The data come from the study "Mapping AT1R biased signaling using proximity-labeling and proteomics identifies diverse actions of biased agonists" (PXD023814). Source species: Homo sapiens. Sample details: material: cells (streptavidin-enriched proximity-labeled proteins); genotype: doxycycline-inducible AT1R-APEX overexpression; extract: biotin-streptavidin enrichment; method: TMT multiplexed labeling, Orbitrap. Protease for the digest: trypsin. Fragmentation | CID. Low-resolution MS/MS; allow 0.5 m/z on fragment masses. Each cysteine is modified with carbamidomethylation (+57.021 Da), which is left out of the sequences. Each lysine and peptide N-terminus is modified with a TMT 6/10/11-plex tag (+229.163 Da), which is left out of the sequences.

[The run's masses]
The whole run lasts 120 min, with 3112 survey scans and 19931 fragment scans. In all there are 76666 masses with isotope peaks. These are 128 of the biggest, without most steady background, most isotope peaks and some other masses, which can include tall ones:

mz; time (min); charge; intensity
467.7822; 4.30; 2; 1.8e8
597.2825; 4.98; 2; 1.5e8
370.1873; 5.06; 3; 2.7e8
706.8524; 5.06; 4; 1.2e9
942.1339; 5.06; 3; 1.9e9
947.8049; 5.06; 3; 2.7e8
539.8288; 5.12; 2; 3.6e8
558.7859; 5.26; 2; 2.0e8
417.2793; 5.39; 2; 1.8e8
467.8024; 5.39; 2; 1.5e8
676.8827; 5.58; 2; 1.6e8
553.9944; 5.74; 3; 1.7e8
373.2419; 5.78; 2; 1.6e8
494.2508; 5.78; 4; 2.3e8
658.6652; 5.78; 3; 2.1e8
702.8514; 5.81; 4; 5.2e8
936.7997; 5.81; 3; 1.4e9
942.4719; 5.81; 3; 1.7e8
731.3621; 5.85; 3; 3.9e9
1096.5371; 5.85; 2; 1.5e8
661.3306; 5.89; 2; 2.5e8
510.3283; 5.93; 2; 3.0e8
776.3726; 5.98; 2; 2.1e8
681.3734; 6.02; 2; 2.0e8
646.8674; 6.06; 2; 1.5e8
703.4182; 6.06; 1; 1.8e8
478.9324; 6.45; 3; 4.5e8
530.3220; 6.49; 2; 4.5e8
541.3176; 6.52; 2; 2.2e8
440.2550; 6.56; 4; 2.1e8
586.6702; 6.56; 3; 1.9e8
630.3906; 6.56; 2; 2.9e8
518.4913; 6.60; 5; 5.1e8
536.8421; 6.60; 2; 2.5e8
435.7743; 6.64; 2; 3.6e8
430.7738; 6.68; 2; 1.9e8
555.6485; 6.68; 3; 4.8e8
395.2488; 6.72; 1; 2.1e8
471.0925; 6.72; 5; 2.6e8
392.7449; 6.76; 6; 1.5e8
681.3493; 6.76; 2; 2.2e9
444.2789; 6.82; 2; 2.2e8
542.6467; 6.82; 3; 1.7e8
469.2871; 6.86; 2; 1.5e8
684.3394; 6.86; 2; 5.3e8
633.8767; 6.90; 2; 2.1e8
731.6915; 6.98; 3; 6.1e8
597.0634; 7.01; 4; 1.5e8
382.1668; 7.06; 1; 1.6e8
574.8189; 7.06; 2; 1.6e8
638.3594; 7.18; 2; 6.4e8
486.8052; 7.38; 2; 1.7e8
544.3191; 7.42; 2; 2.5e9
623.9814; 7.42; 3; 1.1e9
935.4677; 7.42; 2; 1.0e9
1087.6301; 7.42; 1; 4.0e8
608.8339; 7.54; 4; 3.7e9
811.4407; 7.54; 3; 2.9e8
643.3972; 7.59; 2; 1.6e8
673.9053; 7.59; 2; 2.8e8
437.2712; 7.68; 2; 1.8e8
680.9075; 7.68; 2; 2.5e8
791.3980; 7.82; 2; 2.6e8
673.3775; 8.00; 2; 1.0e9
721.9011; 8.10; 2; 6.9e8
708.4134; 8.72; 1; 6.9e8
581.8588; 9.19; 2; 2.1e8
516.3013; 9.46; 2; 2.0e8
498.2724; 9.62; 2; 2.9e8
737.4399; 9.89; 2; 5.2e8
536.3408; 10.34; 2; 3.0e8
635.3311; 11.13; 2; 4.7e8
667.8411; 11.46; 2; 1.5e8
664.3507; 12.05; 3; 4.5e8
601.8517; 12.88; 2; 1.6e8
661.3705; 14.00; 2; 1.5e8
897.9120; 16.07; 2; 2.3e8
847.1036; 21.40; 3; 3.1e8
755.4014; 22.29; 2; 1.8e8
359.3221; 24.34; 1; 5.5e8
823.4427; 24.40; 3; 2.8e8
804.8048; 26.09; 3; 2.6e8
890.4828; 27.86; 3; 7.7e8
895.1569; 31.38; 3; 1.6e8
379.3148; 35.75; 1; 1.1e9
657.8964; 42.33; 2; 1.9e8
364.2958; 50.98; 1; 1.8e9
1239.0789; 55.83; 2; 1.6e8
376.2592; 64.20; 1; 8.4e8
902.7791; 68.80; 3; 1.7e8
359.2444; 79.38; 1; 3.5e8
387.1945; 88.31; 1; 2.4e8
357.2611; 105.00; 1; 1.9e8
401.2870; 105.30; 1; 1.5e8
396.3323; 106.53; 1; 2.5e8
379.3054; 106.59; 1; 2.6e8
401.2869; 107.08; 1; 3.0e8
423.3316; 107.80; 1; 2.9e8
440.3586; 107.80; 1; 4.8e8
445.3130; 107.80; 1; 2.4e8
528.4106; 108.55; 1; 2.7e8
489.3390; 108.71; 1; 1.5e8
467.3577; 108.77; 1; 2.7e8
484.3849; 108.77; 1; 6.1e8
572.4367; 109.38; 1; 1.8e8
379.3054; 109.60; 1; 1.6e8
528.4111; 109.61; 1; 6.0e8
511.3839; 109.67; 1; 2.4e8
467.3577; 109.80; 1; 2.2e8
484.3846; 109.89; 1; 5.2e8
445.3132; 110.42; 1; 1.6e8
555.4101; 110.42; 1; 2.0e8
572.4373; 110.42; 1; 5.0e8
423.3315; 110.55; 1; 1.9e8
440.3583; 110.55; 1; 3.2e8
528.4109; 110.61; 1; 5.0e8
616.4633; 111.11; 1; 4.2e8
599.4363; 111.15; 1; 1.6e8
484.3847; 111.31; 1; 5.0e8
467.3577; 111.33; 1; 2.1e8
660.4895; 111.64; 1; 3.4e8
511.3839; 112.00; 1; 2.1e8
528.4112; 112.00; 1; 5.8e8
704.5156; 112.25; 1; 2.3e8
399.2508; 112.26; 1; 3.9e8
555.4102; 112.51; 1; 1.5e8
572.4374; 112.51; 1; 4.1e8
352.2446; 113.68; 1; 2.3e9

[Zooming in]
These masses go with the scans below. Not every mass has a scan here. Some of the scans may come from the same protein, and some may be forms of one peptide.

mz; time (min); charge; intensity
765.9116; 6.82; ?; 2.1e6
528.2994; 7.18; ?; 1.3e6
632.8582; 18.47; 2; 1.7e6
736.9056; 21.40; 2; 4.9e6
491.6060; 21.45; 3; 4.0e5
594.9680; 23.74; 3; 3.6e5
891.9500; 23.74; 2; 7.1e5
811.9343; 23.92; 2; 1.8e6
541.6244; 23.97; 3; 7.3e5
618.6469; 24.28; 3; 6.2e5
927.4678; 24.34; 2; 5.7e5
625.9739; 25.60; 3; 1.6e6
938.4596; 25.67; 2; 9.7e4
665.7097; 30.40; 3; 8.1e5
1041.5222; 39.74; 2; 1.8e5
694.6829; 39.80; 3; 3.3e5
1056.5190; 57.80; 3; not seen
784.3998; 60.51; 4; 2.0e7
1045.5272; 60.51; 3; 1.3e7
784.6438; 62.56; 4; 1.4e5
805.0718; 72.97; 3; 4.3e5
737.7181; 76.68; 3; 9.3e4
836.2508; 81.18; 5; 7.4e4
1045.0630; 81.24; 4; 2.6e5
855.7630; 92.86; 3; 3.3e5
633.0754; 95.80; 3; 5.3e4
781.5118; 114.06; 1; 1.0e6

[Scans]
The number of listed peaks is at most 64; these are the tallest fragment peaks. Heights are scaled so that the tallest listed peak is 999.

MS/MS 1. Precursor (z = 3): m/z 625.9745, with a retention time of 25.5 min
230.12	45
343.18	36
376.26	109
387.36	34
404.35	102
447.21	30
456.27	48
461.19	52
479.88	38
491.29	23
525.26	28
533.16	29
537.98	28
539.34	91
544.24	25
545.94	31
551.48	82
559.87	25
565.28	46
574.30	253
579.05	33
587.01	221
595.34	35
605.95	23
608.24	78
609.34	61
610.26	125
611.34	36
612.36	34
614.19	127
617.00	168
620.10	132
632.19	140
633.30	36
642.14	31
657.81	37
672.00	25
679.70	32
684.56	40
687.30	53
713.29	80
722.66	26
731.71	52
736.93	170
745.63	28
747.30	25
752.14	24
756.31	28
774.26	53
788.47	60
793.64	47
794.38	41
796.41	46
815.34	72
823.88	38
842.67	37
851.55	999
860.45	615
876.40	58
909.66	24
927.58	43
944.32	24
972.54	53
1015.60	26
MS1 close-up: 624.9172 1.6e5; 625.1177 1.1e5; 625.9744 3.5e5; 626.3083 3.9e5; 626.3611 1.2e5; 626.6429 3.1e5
Proposed peptides:
* ACLISLGYDVENDR with a sodium ion in place of a proton (+21.982 Da); the site is not settled (0.90)
Source protein: Alpha-actinin-4 (ACTN4, O43707)
Ions assigned: b2 461.19, y4 533.16, y9++ 551.48, b3 574.30, y10++ 595.34, y5-H2O or b9-H2O++ 614.19, parent-H2O+++ 620.10, y5 632.19, y5 isotope 633.30, b4 687.30, b11++ 736.93, b5-H2O 756.31, y13++ 788.47, b13++ 851.55

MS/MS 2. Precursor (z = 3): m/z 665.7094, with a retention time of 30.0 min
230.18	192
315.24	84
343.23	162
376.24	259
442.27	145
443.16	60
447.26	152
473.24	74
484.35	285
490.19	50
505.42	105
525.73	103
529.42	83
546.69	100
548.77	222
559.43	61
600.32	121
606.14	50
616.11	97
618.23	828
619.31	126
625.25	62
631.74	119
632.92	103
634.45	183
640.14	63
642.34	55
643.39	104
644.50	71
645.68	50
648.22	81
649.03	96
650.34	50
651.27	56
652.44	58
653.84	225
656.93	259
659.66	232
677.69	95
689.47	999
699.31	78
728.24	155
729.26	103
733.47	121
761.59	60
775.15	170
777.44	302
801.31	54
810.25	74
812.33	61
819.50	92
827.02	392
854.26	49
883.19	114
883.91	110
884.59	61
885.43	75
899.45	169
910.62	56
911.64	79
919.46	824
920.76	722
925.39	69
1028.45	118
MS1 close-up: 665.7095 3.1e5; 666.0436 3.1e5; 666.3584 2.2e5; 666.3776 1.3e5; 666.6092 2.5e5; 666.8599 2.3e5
Proposed peptides: unidentified

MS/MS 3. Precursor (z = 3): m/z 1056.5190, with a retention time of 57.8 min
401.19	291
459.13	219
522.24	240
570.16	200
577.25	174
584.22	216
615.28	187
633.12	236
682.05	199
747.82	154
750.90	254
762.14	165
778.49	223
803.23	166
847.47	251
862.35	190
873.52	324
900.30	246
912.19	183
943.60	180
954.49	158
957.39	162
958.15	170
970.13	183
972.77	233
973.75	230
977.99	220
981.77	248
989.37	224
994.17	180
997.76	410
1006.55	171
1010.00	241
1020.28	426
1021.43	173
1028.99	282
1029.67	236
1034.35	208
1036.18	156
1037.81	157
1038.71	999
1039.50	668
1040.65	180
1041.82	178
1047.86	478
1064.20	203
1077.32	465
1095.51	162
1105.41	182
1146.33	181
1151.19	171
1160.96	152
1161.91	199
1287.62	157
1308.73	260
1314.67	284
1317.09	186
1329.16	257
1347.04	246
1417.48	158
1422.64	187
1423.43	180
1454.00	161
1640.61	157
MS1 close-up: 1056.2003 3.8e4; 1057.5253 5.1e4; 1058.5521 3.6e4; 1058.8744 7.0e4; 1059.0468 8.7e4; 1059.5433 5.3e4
Proposed peptides:
* CAGPGGGGGGGAPGALWTEAREQALCGPGLR as its M+1 isotope (0.50)
Ions assigned: b4 615.28, b9 900.30, y9-NH3 954.49, b10 957.39, b21++ 1034.35, y20++ 1077.32, y21++ 1105.41

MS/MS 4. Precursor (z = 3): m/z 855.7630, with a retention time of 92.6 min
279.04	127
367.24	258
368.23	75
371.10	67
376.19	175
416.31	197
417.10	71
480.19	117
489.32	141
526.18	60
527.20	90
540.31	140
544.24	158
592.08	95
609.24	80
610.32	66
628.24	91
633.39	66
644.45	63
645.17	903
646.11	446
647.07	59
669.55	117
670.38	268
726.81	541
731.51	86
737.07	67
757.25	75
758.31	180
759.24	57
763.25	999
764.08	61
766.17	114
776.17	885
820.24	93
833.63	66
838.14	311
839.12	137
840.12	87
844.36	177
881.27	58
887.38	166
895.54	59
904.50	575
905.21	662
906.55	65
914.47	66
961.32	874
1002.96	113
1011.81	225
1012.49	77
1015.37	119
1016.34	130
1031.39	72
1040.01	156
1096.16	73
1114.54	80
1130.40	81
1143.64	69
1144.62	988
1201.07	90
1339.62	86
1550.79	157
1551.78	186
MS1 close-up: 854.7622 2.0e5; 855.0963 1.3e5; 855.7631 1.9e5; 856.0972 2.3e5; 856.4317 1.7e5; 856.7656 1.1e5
Proposed peptides:
* FYPENAEEELVQEITQHLF (0.99)
Source protein: Merlin (NF2, P35240)
Ions assigned: y2 279.04, y3 416.31, y4-H2O 526.18, y4-NH3 527.20, b2 540.31, y4 544.24, a3 609.24, y5-NH3 628.24, y5 645.17, y5 isotope 646.11, b10++ 726.81, y6 758.31, y6 isotope 759.24, b4 766.17, b11++ 776.17, y7 887.38, b13-H2O++ 895.54, b13++ 904.50, b14++ 961.32, b15++ 1011.81, y8 1015.37, y9 1114.54, b18++ 1201.07, y11-NH3 1339.62, b11 1550.79, b11 isotope 1551.78

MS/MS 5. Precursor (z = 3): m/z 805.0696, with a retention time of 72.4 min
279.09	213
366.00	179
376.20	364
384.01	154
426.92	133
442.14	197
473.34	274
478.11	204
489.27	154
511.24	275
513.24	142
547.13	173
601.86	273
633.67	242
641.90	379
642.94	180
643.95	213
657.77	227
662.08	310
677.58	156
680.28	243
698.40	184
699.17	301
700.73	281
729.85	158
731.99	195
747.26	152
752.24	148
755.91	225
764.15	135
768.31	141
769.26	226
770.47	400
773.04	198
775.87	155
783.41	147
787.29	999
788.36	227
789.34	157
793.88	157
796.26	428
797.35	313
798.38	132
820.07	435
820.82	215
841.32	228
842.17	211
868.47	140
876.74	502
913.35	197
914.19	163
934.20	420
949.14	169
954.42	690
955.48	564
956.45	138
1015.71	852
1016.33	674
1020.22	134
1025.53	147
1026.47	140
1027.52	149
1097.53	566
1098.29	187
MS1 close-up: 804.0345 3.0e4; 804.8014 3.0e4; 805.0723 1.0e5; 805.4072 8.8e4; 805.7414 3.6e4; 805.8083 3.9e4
Proposed peptides:
* VEQIAAIAQELNELDYYDS (0.90)
Source protein: Alpha-actinin-4 (ACTN4, O43707) (or a close relative)
Ions assigned: y3-H2O 366.00, y3 384.01, y4 547.13, b10++ 641.90, y5 662.08, b11++ 698.40, b4 699.17, b5 770.47, b13++ 820.07, b6 841.32, b14++ 876.74, b15++ 934.20, b7 954.42, b16++ 1015.71, b8 1025.53, b17++ 1097.53

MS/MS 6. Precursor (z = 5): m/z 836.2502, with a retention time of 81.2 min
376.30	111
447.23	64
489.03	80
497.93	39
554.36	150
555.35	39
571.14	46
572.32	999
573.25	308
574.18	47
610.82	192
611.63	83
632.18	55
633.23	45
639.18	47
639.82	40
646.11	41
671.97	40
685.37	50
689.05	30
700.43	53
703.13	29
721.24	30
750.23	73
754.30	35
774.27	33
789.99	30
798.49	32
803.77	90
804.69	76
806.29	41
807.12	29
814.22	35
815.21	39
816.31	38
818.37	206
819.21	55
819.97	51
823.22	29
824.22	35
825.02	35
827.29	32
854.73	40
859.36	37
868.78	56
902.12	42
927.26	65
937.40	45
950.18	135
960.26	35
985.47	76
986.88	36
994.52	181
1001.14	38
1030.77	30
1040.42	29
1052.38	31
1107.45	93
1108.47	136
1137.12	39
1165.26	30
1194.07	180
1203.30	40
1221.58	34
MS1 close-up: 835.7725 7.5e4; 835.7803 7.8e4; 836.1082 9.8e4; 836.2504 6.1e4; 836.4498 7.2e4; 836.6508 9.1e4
Proposed peptides:
* YTLNDTGLLGDDVEYAPLTVSVIVQDEGVDAIPVK (0.90)
Source protein: Plexin-B2 (PLXNB2, O15031)
Ions assigned: y1 376.30, y3-H2O or b8++ 554.36, y3 572.32, y3 isotope 573.25, b9++ 610.82, y4 685.37, b4 721.24, b13++ 803.77, b5-H2O 818.37, b5-H2O isotope 819.21, b6 937.40, b15++ 950.18, b7 994.52, b8 1107.45, y21++ 1221.58

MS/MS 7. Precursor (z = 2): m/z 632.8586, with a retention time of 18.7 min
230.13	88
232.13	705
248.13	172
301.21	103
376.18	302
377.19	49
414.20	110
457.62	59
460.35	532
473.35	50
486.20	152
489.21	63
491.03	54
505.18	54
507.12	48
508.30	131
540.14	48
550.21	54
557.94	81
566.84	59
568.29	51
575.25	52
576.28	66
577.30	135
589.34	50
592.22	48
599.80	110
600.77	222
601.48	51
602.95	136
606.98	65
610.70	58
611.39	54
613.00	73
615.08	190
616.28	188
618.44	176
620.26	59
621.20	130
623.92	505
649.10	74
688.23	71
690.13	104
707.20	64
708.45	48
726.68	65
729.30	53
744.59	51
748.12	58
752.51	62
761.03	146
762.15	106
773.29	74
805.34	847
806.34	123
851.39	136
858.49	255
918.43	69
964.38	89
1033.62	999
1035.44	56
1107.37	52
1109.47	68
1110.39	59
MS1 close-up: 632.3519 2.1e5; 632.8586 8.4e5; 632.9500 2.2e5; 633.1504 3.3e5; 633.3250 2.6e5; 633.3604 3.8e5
Proposed peptides:
* AIYLDIDGR (0.99)
Source protein: High affinity cGMP-specific 3',5'-cyclic phosphodiesterase 9A (PDE9A, O76083)
Ions assigned: y2 232.13, b1 301.21, b2 414.20, y4 460.35, y5 575.25, b3 577.30, parent-H2O++ 623.92, y6 688.23, b5 805.34, b5 isotope 806.34, y7 851.39, b6 918.43, y8 964.38, b7 1033.62

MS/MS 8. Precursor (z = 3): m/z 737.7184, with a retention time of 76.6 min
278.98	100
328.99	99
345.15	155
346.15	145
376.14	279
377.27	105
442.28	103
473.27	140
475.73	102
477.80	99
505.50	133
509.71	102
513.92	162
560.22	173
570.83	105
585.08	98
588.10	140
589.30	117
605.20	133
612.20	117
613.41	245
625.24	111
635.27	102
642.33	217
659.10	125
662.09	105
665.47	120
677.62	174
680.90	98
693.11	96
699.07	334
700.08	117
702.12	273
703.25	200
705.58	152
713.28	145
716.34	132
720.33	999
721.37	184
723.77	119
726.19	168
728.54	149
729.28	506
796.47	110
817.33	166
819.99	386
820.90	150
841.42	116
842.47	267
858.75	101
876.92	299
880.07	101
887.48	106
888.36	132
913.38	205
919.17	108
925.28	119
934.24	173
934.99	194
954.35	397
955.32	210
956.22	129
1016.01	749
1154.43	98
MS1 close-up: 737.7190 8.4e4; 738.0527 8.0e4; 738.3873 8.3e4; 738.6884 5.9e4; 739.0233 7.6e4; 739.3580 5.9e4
Compared with scan 5, the neutral mass is about 202.05 Da lighter. The peaks in common include scan 5's b4, b6, b7, b13++ and b16++. Shifted by that mass: that scan's y4 to 345.15 (y2 here).
Proposed peptides:
* VEQIAAIAQELNELDYY (0.75)
Source protein: Alpha-actinin-4 (ACTN4, O43707) (or a close relative), if the peptide is right
Ions assigned: b1 328.99, y2 345.15, b4 699.07, b4 isotope 700.08, y5 702.12, b13++ 819.99, b6 841.42, b7 954.35, b7 isotope 955.32, b16++ 1016.01

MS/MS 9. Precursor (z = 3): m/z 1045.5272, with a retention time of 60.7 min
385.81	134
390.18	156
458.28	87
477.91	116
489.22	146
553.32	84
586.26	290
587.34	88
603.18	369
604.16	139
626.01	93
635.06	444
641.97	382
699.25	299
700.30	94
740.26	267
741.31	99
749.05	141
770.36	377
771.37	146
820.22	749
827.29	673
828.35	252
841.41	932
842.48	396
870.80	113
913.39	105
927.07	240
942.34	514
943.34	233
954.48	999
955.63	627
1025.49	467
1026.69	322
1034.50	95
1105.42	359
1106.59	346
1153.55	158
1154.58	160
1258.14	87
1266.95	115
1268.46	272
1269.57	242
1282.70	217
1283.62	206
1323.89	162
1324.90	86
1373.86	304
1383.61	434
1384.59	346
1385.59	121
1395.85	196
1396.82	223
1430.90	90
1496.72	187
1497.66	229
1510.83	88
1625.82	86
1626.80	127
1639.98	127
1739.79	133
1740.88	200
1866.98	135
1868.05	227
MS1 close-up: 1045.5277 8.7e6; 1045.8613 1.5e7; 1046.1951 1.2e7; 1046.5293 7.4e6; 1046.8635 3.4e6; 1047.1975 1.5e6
Relative to scan 5, the neutral mass is about 721.37 Da heavier. Recurring here: that scan's b4, b5, b6, b7, b8, b10++ and b13++. Shifted by that mass: scan 5's y3 to 1105.42 (y9 here), y4 to 1268.46 (y10 here), y5 to 1383.61 (y11 here).
Proposed peptides:
* VEQIAAIAQELNELDYYDSHNVNTR (0.99)
Source protein: Alpha-actinin-4 (ACTN4, O43707)
Ions assigned: b5++ 385.81, y3 390.18, b2 458.28, b7++ 477.91, y4 489.22, y9++ 553.32, b3 586.26, b3 isotope 587.34, y5 603.18, y5 isotope 604.16, b10++ 641.97, b4 699.25, b4 isotope 700.30, y6 740.26, y6 isotope 741.31, y12++ 749.05, b5 770.36, b5 isotope 771.37, b13++ 820.22, y7 827.29, y7 isotope 828.35, b6 841.41, b6 isotope 842.48, y14++ 870.80, y15++ 927.07, y8 942.34, y8 isotope 943.34, b7 954.48, b7 isotope 955.63, b8 1025.49, b8 isotope 1026.69, y9 1105.42, b9 1153.55, b18++ 1154.58, y10 1268.46, y10 isotope 1269.57, b10 1282.70, b10 isotope 1283.62, b21++ 1323.89, y11 1383.61, y11 isotope 1384.59, b11 1395.85, y12 1496.72, y14 1739.79, b15 1866.98

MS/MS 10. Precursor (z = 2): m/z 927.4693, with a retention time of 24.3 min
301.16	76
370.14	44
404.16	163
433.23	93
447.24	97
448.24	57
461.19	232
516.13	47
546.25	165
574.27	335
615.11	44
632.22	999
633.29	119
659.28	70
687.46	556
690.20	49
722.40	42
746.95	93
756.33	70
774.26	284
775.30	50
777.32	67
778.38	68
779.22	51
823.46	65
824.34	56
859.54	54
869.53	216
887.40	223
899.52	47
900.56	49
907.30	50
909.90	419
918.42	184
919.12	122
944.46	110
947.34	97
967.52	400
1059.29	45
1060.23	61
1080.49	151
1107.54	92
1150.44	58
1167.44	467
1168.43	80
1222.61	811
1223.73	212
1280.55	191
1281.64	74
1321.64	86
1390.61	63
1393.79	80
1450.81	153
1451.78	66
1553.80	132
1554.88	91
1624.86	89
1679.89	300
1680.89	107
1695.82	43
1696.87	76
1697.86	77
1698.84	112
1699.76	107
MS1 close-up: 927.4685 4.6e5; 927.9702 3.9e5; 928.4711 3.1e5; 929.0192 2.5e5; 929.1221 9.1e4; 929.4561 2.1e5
Relative to scan 1, this peptide measures about 21.98 Da lighter. The peaks in common include scan 1's b2, b3, b4 and y5. Moved by the same mass, divided by the ion's charge: scan 1's y13++ to 777.32.
Proposed peptides:
* ACLISLGYDVENDR (0.99)
Source protein: Alpha-actinin-4 (ACTN4, O43707)
Ions assigned: b1 301.16, y3 404.16, a2 433.23, b2 461.19, y4-NH3 516.13, a3 546.25, b3 574.27, y5 632.22, y5 isotope 633.29, a4 659.28, b4 687.46, b5-H2O 756.33, b5 774.26, b5 isotope 775.30, y13++ 777.32, a6 859.54, b6-H2O 869.53, b6 887.40, parent-H2O++ 918.42, b7 944.46, y8 967.52, y9 1080.49, b8 1107.54, y10-NH3 1150.44, y10 1167.44, y10 isotope 1168.43, b9 1222.61, b9 isotope 1223.73, y11 1280.55, y11 isotope 1281.64, b10 1321.64, y12 1393.79, b11 1450.81, b11 isotope 1451.78, y13 1553.80, y13 isotope 1554.88, b13 1679.89, b13 isotope 1680.89

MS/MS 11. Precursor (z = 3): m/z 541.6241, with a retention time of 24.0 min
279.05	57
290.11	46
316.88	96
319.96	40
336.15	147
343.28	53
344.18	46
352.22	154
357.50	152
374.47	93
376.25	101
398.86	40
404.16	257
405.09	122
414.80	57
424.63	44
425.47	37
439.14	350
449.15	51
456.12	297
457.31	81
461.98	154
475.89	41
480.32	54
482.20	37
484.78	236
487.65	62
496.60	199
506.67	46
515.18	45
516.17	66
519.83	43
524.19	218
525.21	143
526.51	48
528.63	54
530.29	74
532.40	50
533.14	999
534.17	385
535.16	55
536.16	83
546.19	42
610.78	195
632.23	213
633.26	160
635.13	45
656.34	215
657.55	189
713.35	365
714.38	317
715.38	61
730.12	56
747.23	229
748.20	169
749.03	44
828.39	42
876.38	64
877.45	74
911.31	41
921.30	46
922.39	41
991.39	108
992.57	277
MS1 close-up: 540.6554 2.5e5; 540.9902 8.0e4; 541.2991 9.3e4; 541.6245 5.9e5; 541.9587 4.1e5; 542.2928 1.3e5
Relative to scan 10, the neutral mass is about 231.07 Da lighter. Shared peaks include scan 10's y3 and y5. Moved by the same mass: that scan's b3 to 343.28 (b1 here), b6 to 656.34 (b4 here), b7 to 713.35 (b5 here), b8 to 876.38 (b6 here), b9 to 991.39 (b7 here).
Proposed peptides:
* LISLGYDVENDR (0.99)
Source protein: Alpha-actinin-4 (ACTN4, O43707)
Ions assigned: y2 290.11, b1 343.28, y6++ 374.47, y3 404.16, b6++ 439.14, y7++ or b2 456.12, b7++ 496.60, y4 533.14, y4 isotope 534.17, b9++ 610.78, y5 632.23, b4 656.34, b5 713.35, y6 747.23, b6 876.38, b7 991.39

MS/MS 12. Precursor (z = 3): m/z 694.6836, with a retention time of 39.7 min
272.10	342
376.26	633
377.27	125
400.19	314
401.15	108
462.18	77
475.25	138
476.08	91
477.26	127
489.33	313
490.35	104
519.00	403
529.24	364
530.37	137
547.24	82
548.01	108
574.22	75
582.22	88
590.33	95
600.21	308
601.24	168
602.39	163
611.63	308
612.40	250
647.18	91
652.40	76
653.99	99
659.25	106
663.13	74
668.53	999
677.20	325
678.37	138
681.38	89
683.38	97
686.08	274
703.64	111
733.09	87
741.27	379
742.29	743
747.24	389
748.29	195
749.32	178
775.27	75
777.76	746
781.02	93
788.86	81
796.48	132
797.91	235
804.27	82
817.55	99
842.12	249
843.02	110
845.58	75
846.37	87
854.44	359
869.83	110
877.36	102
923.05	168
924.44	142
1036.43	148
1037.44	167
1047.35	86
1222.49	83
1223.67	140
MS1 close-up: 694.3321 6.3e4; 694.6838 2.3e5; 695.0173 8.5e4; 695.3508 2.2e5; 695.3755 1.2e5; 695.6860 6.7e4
Proposed peptides:
* TGDAYDAIGELFAEQPR (0.99)
Source protein: Sorting nexin-18 (SNX18, Q96RF0)
Ions assigned: y2 272.10, y3 400.19, y3 isotope 401.15, b7++ 462.18, a3 475.25, b8++ 519.00, y4 529.24, y4 isotope 530.37, b9++ 547.24, b4 574.22, y5-H2O 582.22, y5 600.21, b10++ 611.63, b11-H2O++ 659.25, b11++ 668.53, b12++ 742.29, y6 747.24, y6 isotope 748.29, b13++ 777.76, b14++ 842.12, b8 1036.43, b10 1222.49

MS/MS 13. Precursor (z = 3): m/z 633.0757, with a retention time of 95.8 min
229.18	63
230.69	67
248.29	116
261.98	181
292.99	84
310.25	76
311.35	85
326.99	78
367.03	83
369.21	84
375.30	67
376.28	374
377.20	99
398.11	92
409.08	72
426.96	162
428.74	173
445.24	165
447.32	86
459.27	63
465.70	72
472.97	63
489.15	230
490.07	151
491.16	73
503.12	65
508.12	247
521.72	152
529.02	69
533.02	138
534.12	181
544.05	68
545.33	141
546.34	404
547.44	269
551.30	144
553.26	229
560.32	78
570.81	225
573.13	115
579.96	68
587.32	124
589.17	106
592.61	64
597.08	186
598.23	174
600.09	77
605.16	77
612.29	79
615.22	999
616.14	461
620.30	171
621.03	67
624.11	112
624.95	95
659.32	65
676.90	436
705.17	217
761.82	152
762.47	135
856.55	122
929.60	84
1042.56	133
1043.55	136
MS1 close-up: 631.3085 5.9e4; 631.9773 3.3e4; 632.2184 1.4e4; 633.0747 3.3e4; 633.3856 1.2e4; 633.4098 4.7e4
Proposed peptides:
* VWLGIMLPVLGIK (0.90)
Source protein: Transmembrane protein 214 (TMEM214, Q6NUQ4)
Ions assigned: y1 376.28, y1 isotope 377.20, y6++ 428.74, y2 489.15, b7++ 521.72, y3 546.34, b8++ 570.81, b9++ 620.30, y4 659.32, b10++ 676.90, b11++ 705.17, b12++ 761.82, b6 929.60, b7 1042.56

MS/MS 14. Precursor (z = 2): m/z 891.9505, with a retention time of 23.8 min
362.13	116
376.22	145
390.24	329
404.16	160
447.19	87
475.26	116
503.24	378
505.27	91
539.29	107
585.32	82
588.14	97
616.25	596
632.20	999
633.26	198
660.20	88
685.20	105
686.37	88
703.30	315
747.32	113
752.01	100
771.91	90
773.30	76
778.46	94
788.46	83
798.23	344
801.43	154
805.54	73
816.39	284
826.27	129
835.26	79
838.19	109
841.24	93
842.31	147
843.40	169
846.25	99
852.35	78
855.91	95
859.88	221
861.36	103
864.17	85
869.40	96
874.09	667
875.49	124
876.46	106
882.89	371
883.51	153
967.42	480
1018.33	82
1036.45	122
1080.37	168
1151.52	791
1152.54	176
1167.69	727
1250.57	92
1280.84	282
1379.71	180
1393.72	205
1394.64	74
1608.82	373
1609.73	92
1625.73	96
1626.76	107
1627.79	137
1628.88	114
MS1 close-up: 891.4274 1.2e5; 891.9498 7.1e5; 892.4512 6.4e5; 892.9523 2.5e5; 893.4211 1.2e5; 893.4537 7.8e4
Against scan 10, this peptide measures about 71.04 Da lighter. Shared peaks include that scan's y3, y5, y8, y9, y10, y11 and y12. Shifted by that mass: scan 10's b2 to 390.24 (b1 here), b3 to 503.24 (b2 here), b4 to 616.25 (b3 here), b5 to 703.30 (b4 here), b6 to 816.39 (b5 here).
Proposed peptides:
* CLISLGYDVENDR (0.99)
Source protein: Alpha-actinin-4 (ACTN4, O43707)
Ions assigned: a1 362.13, b1 390.24, y3 404.16, a2 475.26, b2 503.24, b3 616.25, y5 632.20, y5 isotope 633.26, b4-H2O 685.20, b4 703.30, y6 747.32, a5 788.46, b5 816.39, parent-H2O++ 882.89, y8 967.42, b7 1036.45, y9 1080.37, b8 1151.52, b8 isotope 1152.54, y10 1167.69, b9 1250.57, y11 1280.84, b10 1379.71, y12 1393.72, y12 isotope 1394.64, b12 1608.82, b12 isotope 1609.73

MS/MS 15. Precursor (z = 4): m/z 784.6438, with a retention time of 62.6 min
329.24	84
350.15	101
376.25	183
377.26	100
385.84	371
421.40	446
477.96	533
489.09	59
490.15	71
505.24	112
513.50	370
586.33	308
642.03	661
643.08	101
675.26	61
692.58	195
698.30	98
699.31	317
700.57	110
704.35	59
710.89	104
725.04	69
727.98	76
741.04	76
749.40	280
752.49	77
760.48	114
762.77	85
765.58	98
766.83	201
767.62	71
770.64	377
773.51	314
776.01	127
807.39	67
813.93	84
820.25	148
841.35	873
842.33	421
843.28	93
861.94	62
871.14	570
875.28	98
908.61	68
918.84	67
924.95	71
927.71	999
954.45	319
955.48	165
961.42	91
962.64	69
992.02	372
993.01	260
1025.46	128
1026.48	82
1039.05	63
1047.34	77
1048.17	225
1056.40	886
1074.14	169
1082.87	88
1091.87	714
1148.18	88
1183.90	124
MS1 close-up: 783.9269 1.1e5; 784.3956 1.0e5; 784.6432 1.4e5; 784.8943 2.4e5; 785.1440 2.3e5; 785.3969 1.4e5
Compared with scan 9, the neutral mass is about 0.99 Da heavier. Shared peaks include scan 9's b4, b6, b7, b8, b13++, y4, y12++ and y14++.
Proposed peptides:
* VEQIAAIAQELNELDYYDSHN(deam)VNTR (0.60)
* VEQIAAIAQELNELDYYDSHNVN(deam)TR (0.30)
Source protein: Alpha-actinin-4 (ACTN4, O43707)
Ions assigned (first sequence): b1 329.24, y4 489.09, b3 586.33, b4 699.31, y17+++ 704.35, y18+++ 727.98, y12++ 749.40, b5-H2O 752.49, y13++ 813.93, b13++ 820.25, b6 841.35, b6 isotope 842.33, y14-H2O++ 861.94, y14++ 871.14, b15-H2O++ 924.95, y15++ 927.71, b7 954.45, b7 isotope 955.48, y16++ 992.02, b8 1025.46, b8 isotope 1026.48, y17++ 1056.40, y18++ 1091.87, y19++ 1148.18, y20++ 1183.90

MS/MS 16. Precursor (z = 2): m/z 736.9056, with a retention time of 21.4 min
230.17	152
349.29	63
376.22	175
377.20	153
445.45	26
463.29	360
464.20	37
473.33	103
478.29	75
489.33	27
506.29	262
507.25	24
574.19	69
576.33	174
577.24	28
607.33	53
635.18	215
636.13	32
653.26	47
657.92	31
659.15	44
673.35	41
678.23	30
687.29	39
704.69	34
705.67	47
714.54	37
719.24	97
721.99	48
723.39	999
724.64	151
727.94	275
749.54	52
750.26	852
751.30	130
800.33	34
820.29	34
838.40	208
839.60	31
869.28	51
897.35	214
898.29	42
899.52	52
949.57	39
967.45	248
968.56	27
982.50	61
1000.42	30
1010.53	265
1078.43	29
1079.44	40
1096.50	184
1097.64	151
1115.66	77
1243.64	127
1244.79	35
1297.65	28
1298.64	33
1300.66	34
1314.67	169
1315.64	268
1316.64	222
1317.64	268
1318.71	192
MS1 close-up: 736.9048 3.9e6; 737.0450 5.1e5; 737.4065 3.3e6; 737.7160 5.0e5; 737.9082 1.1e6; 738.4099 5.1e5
Proposed peptides:
* FEEDFISK (0.99)
Source protein: Sorting nexin-18 (SNX18, Q96RF0)
Ions assigned: a1 349.29, y1 376.22, b1 377.20, y2 463.29, y2 isotope 464.20, a2 478.29, b2 506.29, b2 isotope 507.25, y3 576.33, y3 isotope 577.24, a3 607.33, b3 635.18, b3 isotope 636.13, y4 723.39, parent-H2O++ 727.94, b4 750.26, b4 isotope 751.30, y5 838.40, y5 isotope 839.60, b5 897.35, b5 isotope 898.29, y6-H2O 949.57, y6 967.45, y6 isotope 968.56, a6 982.50, b6 1010.53, y7-H2O 1078.43, y7 1096.50, y7 isotope 1097.64

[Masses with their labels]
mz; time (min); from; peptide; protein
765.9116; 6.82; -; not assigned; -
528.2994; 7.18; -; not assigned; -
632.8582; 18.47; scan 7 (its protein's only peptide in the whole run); AIYLDIDGR; PDE9A (rests on one peptide)
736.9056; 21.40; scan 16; FEEDFISK; SNX18
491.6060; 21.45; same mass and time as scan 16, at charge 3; FEEDFISK; SNX18
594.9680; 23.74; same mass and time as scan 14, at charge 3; CLISLGYDVENDR; ACTN4
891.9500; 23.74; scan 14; CLISLGYDVENDR; ACTN4
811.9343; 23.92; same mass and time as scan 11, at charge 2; LISLGYDVENDR; ACTN4
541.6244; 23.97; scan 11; LISLGYDVENDR; ACTN4
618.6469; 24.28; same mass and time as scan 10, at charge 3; ACLISLGYDVENDR; ACTN4
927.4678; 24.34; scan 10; ACLISLGYDVENDR; ACTN4
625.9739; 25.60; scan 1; ACLISLGYDVENDR with a sodium ion in place of a proton (+21.982 Da); the site is not settled; ACTN4
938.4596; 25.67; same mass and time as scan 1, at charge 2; ACLISLGYDVENDR + a sodium ion in place of a proton (+21.982 Da) (site open); ACTN4
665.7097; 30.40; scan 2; not assigned; -
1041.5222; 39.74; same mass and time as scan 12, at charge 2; TGDAYDAIGELFAEQPR; SNX18
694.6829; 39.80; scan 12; TGDAYDAIGELFAEQPR; SNX18
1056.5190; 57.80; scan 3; CAGPGGGGGGGAPGALWTEAREQALCGPGLR as its M+1 isotope (uncertain); -
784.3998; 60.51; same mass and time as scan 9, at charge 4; VEQIAAIAQELNELDYYDSHNVNTR; ACTN4
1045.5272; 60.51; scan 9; VEQIAAIAQELNELDYYDSHNVNTR; ACTN4
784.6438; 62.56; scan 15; VEQIAAIAQELNELDYYDSHN(deam)VNTR (site uncertain); ACTN4
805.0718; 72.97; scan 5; VEQIAAIAQELNELDYYDS; ACTN4 (or a close relative)
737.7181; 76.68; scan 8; VEQIAAIAQELNELDYY (uncertain); ACTN4 (or a close relative), if the peptide is right
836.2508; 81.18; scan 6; YTLNDTGLLGDDVEYAPLTVSVIVQDEGVDAIPVK; PLXNB2
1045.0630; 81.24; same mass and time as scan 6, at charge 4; YTLNDTGLLGDDVEYAPLTVSVIVQDEGVDAIPVK; PLXNB2
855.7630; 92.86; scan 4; FYPENAEEELVQEITQHLF; NF2
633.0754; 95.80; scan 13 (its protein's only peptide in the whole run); VWLGIMLPVLGIK; TMEM214 (rests on one peptide)
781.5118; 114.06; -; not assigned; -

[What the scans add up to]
- Scans 1, 5, 9, 10, 11, 14 and 15: 5 peptides of Alpha-actinin-4 (ACTN4, O43707). These scans cover residues 470-494 and 792-805 of its 911 residues. 1 of the peptides could also come from a close relative. Scan 8 may belong here too.
- Scans 12 and 16: 2 peptides of Sorting nexin-18 (SNX18, Q96RF0). These scans cover residues 344-351 and 496-512 of its 628 residues.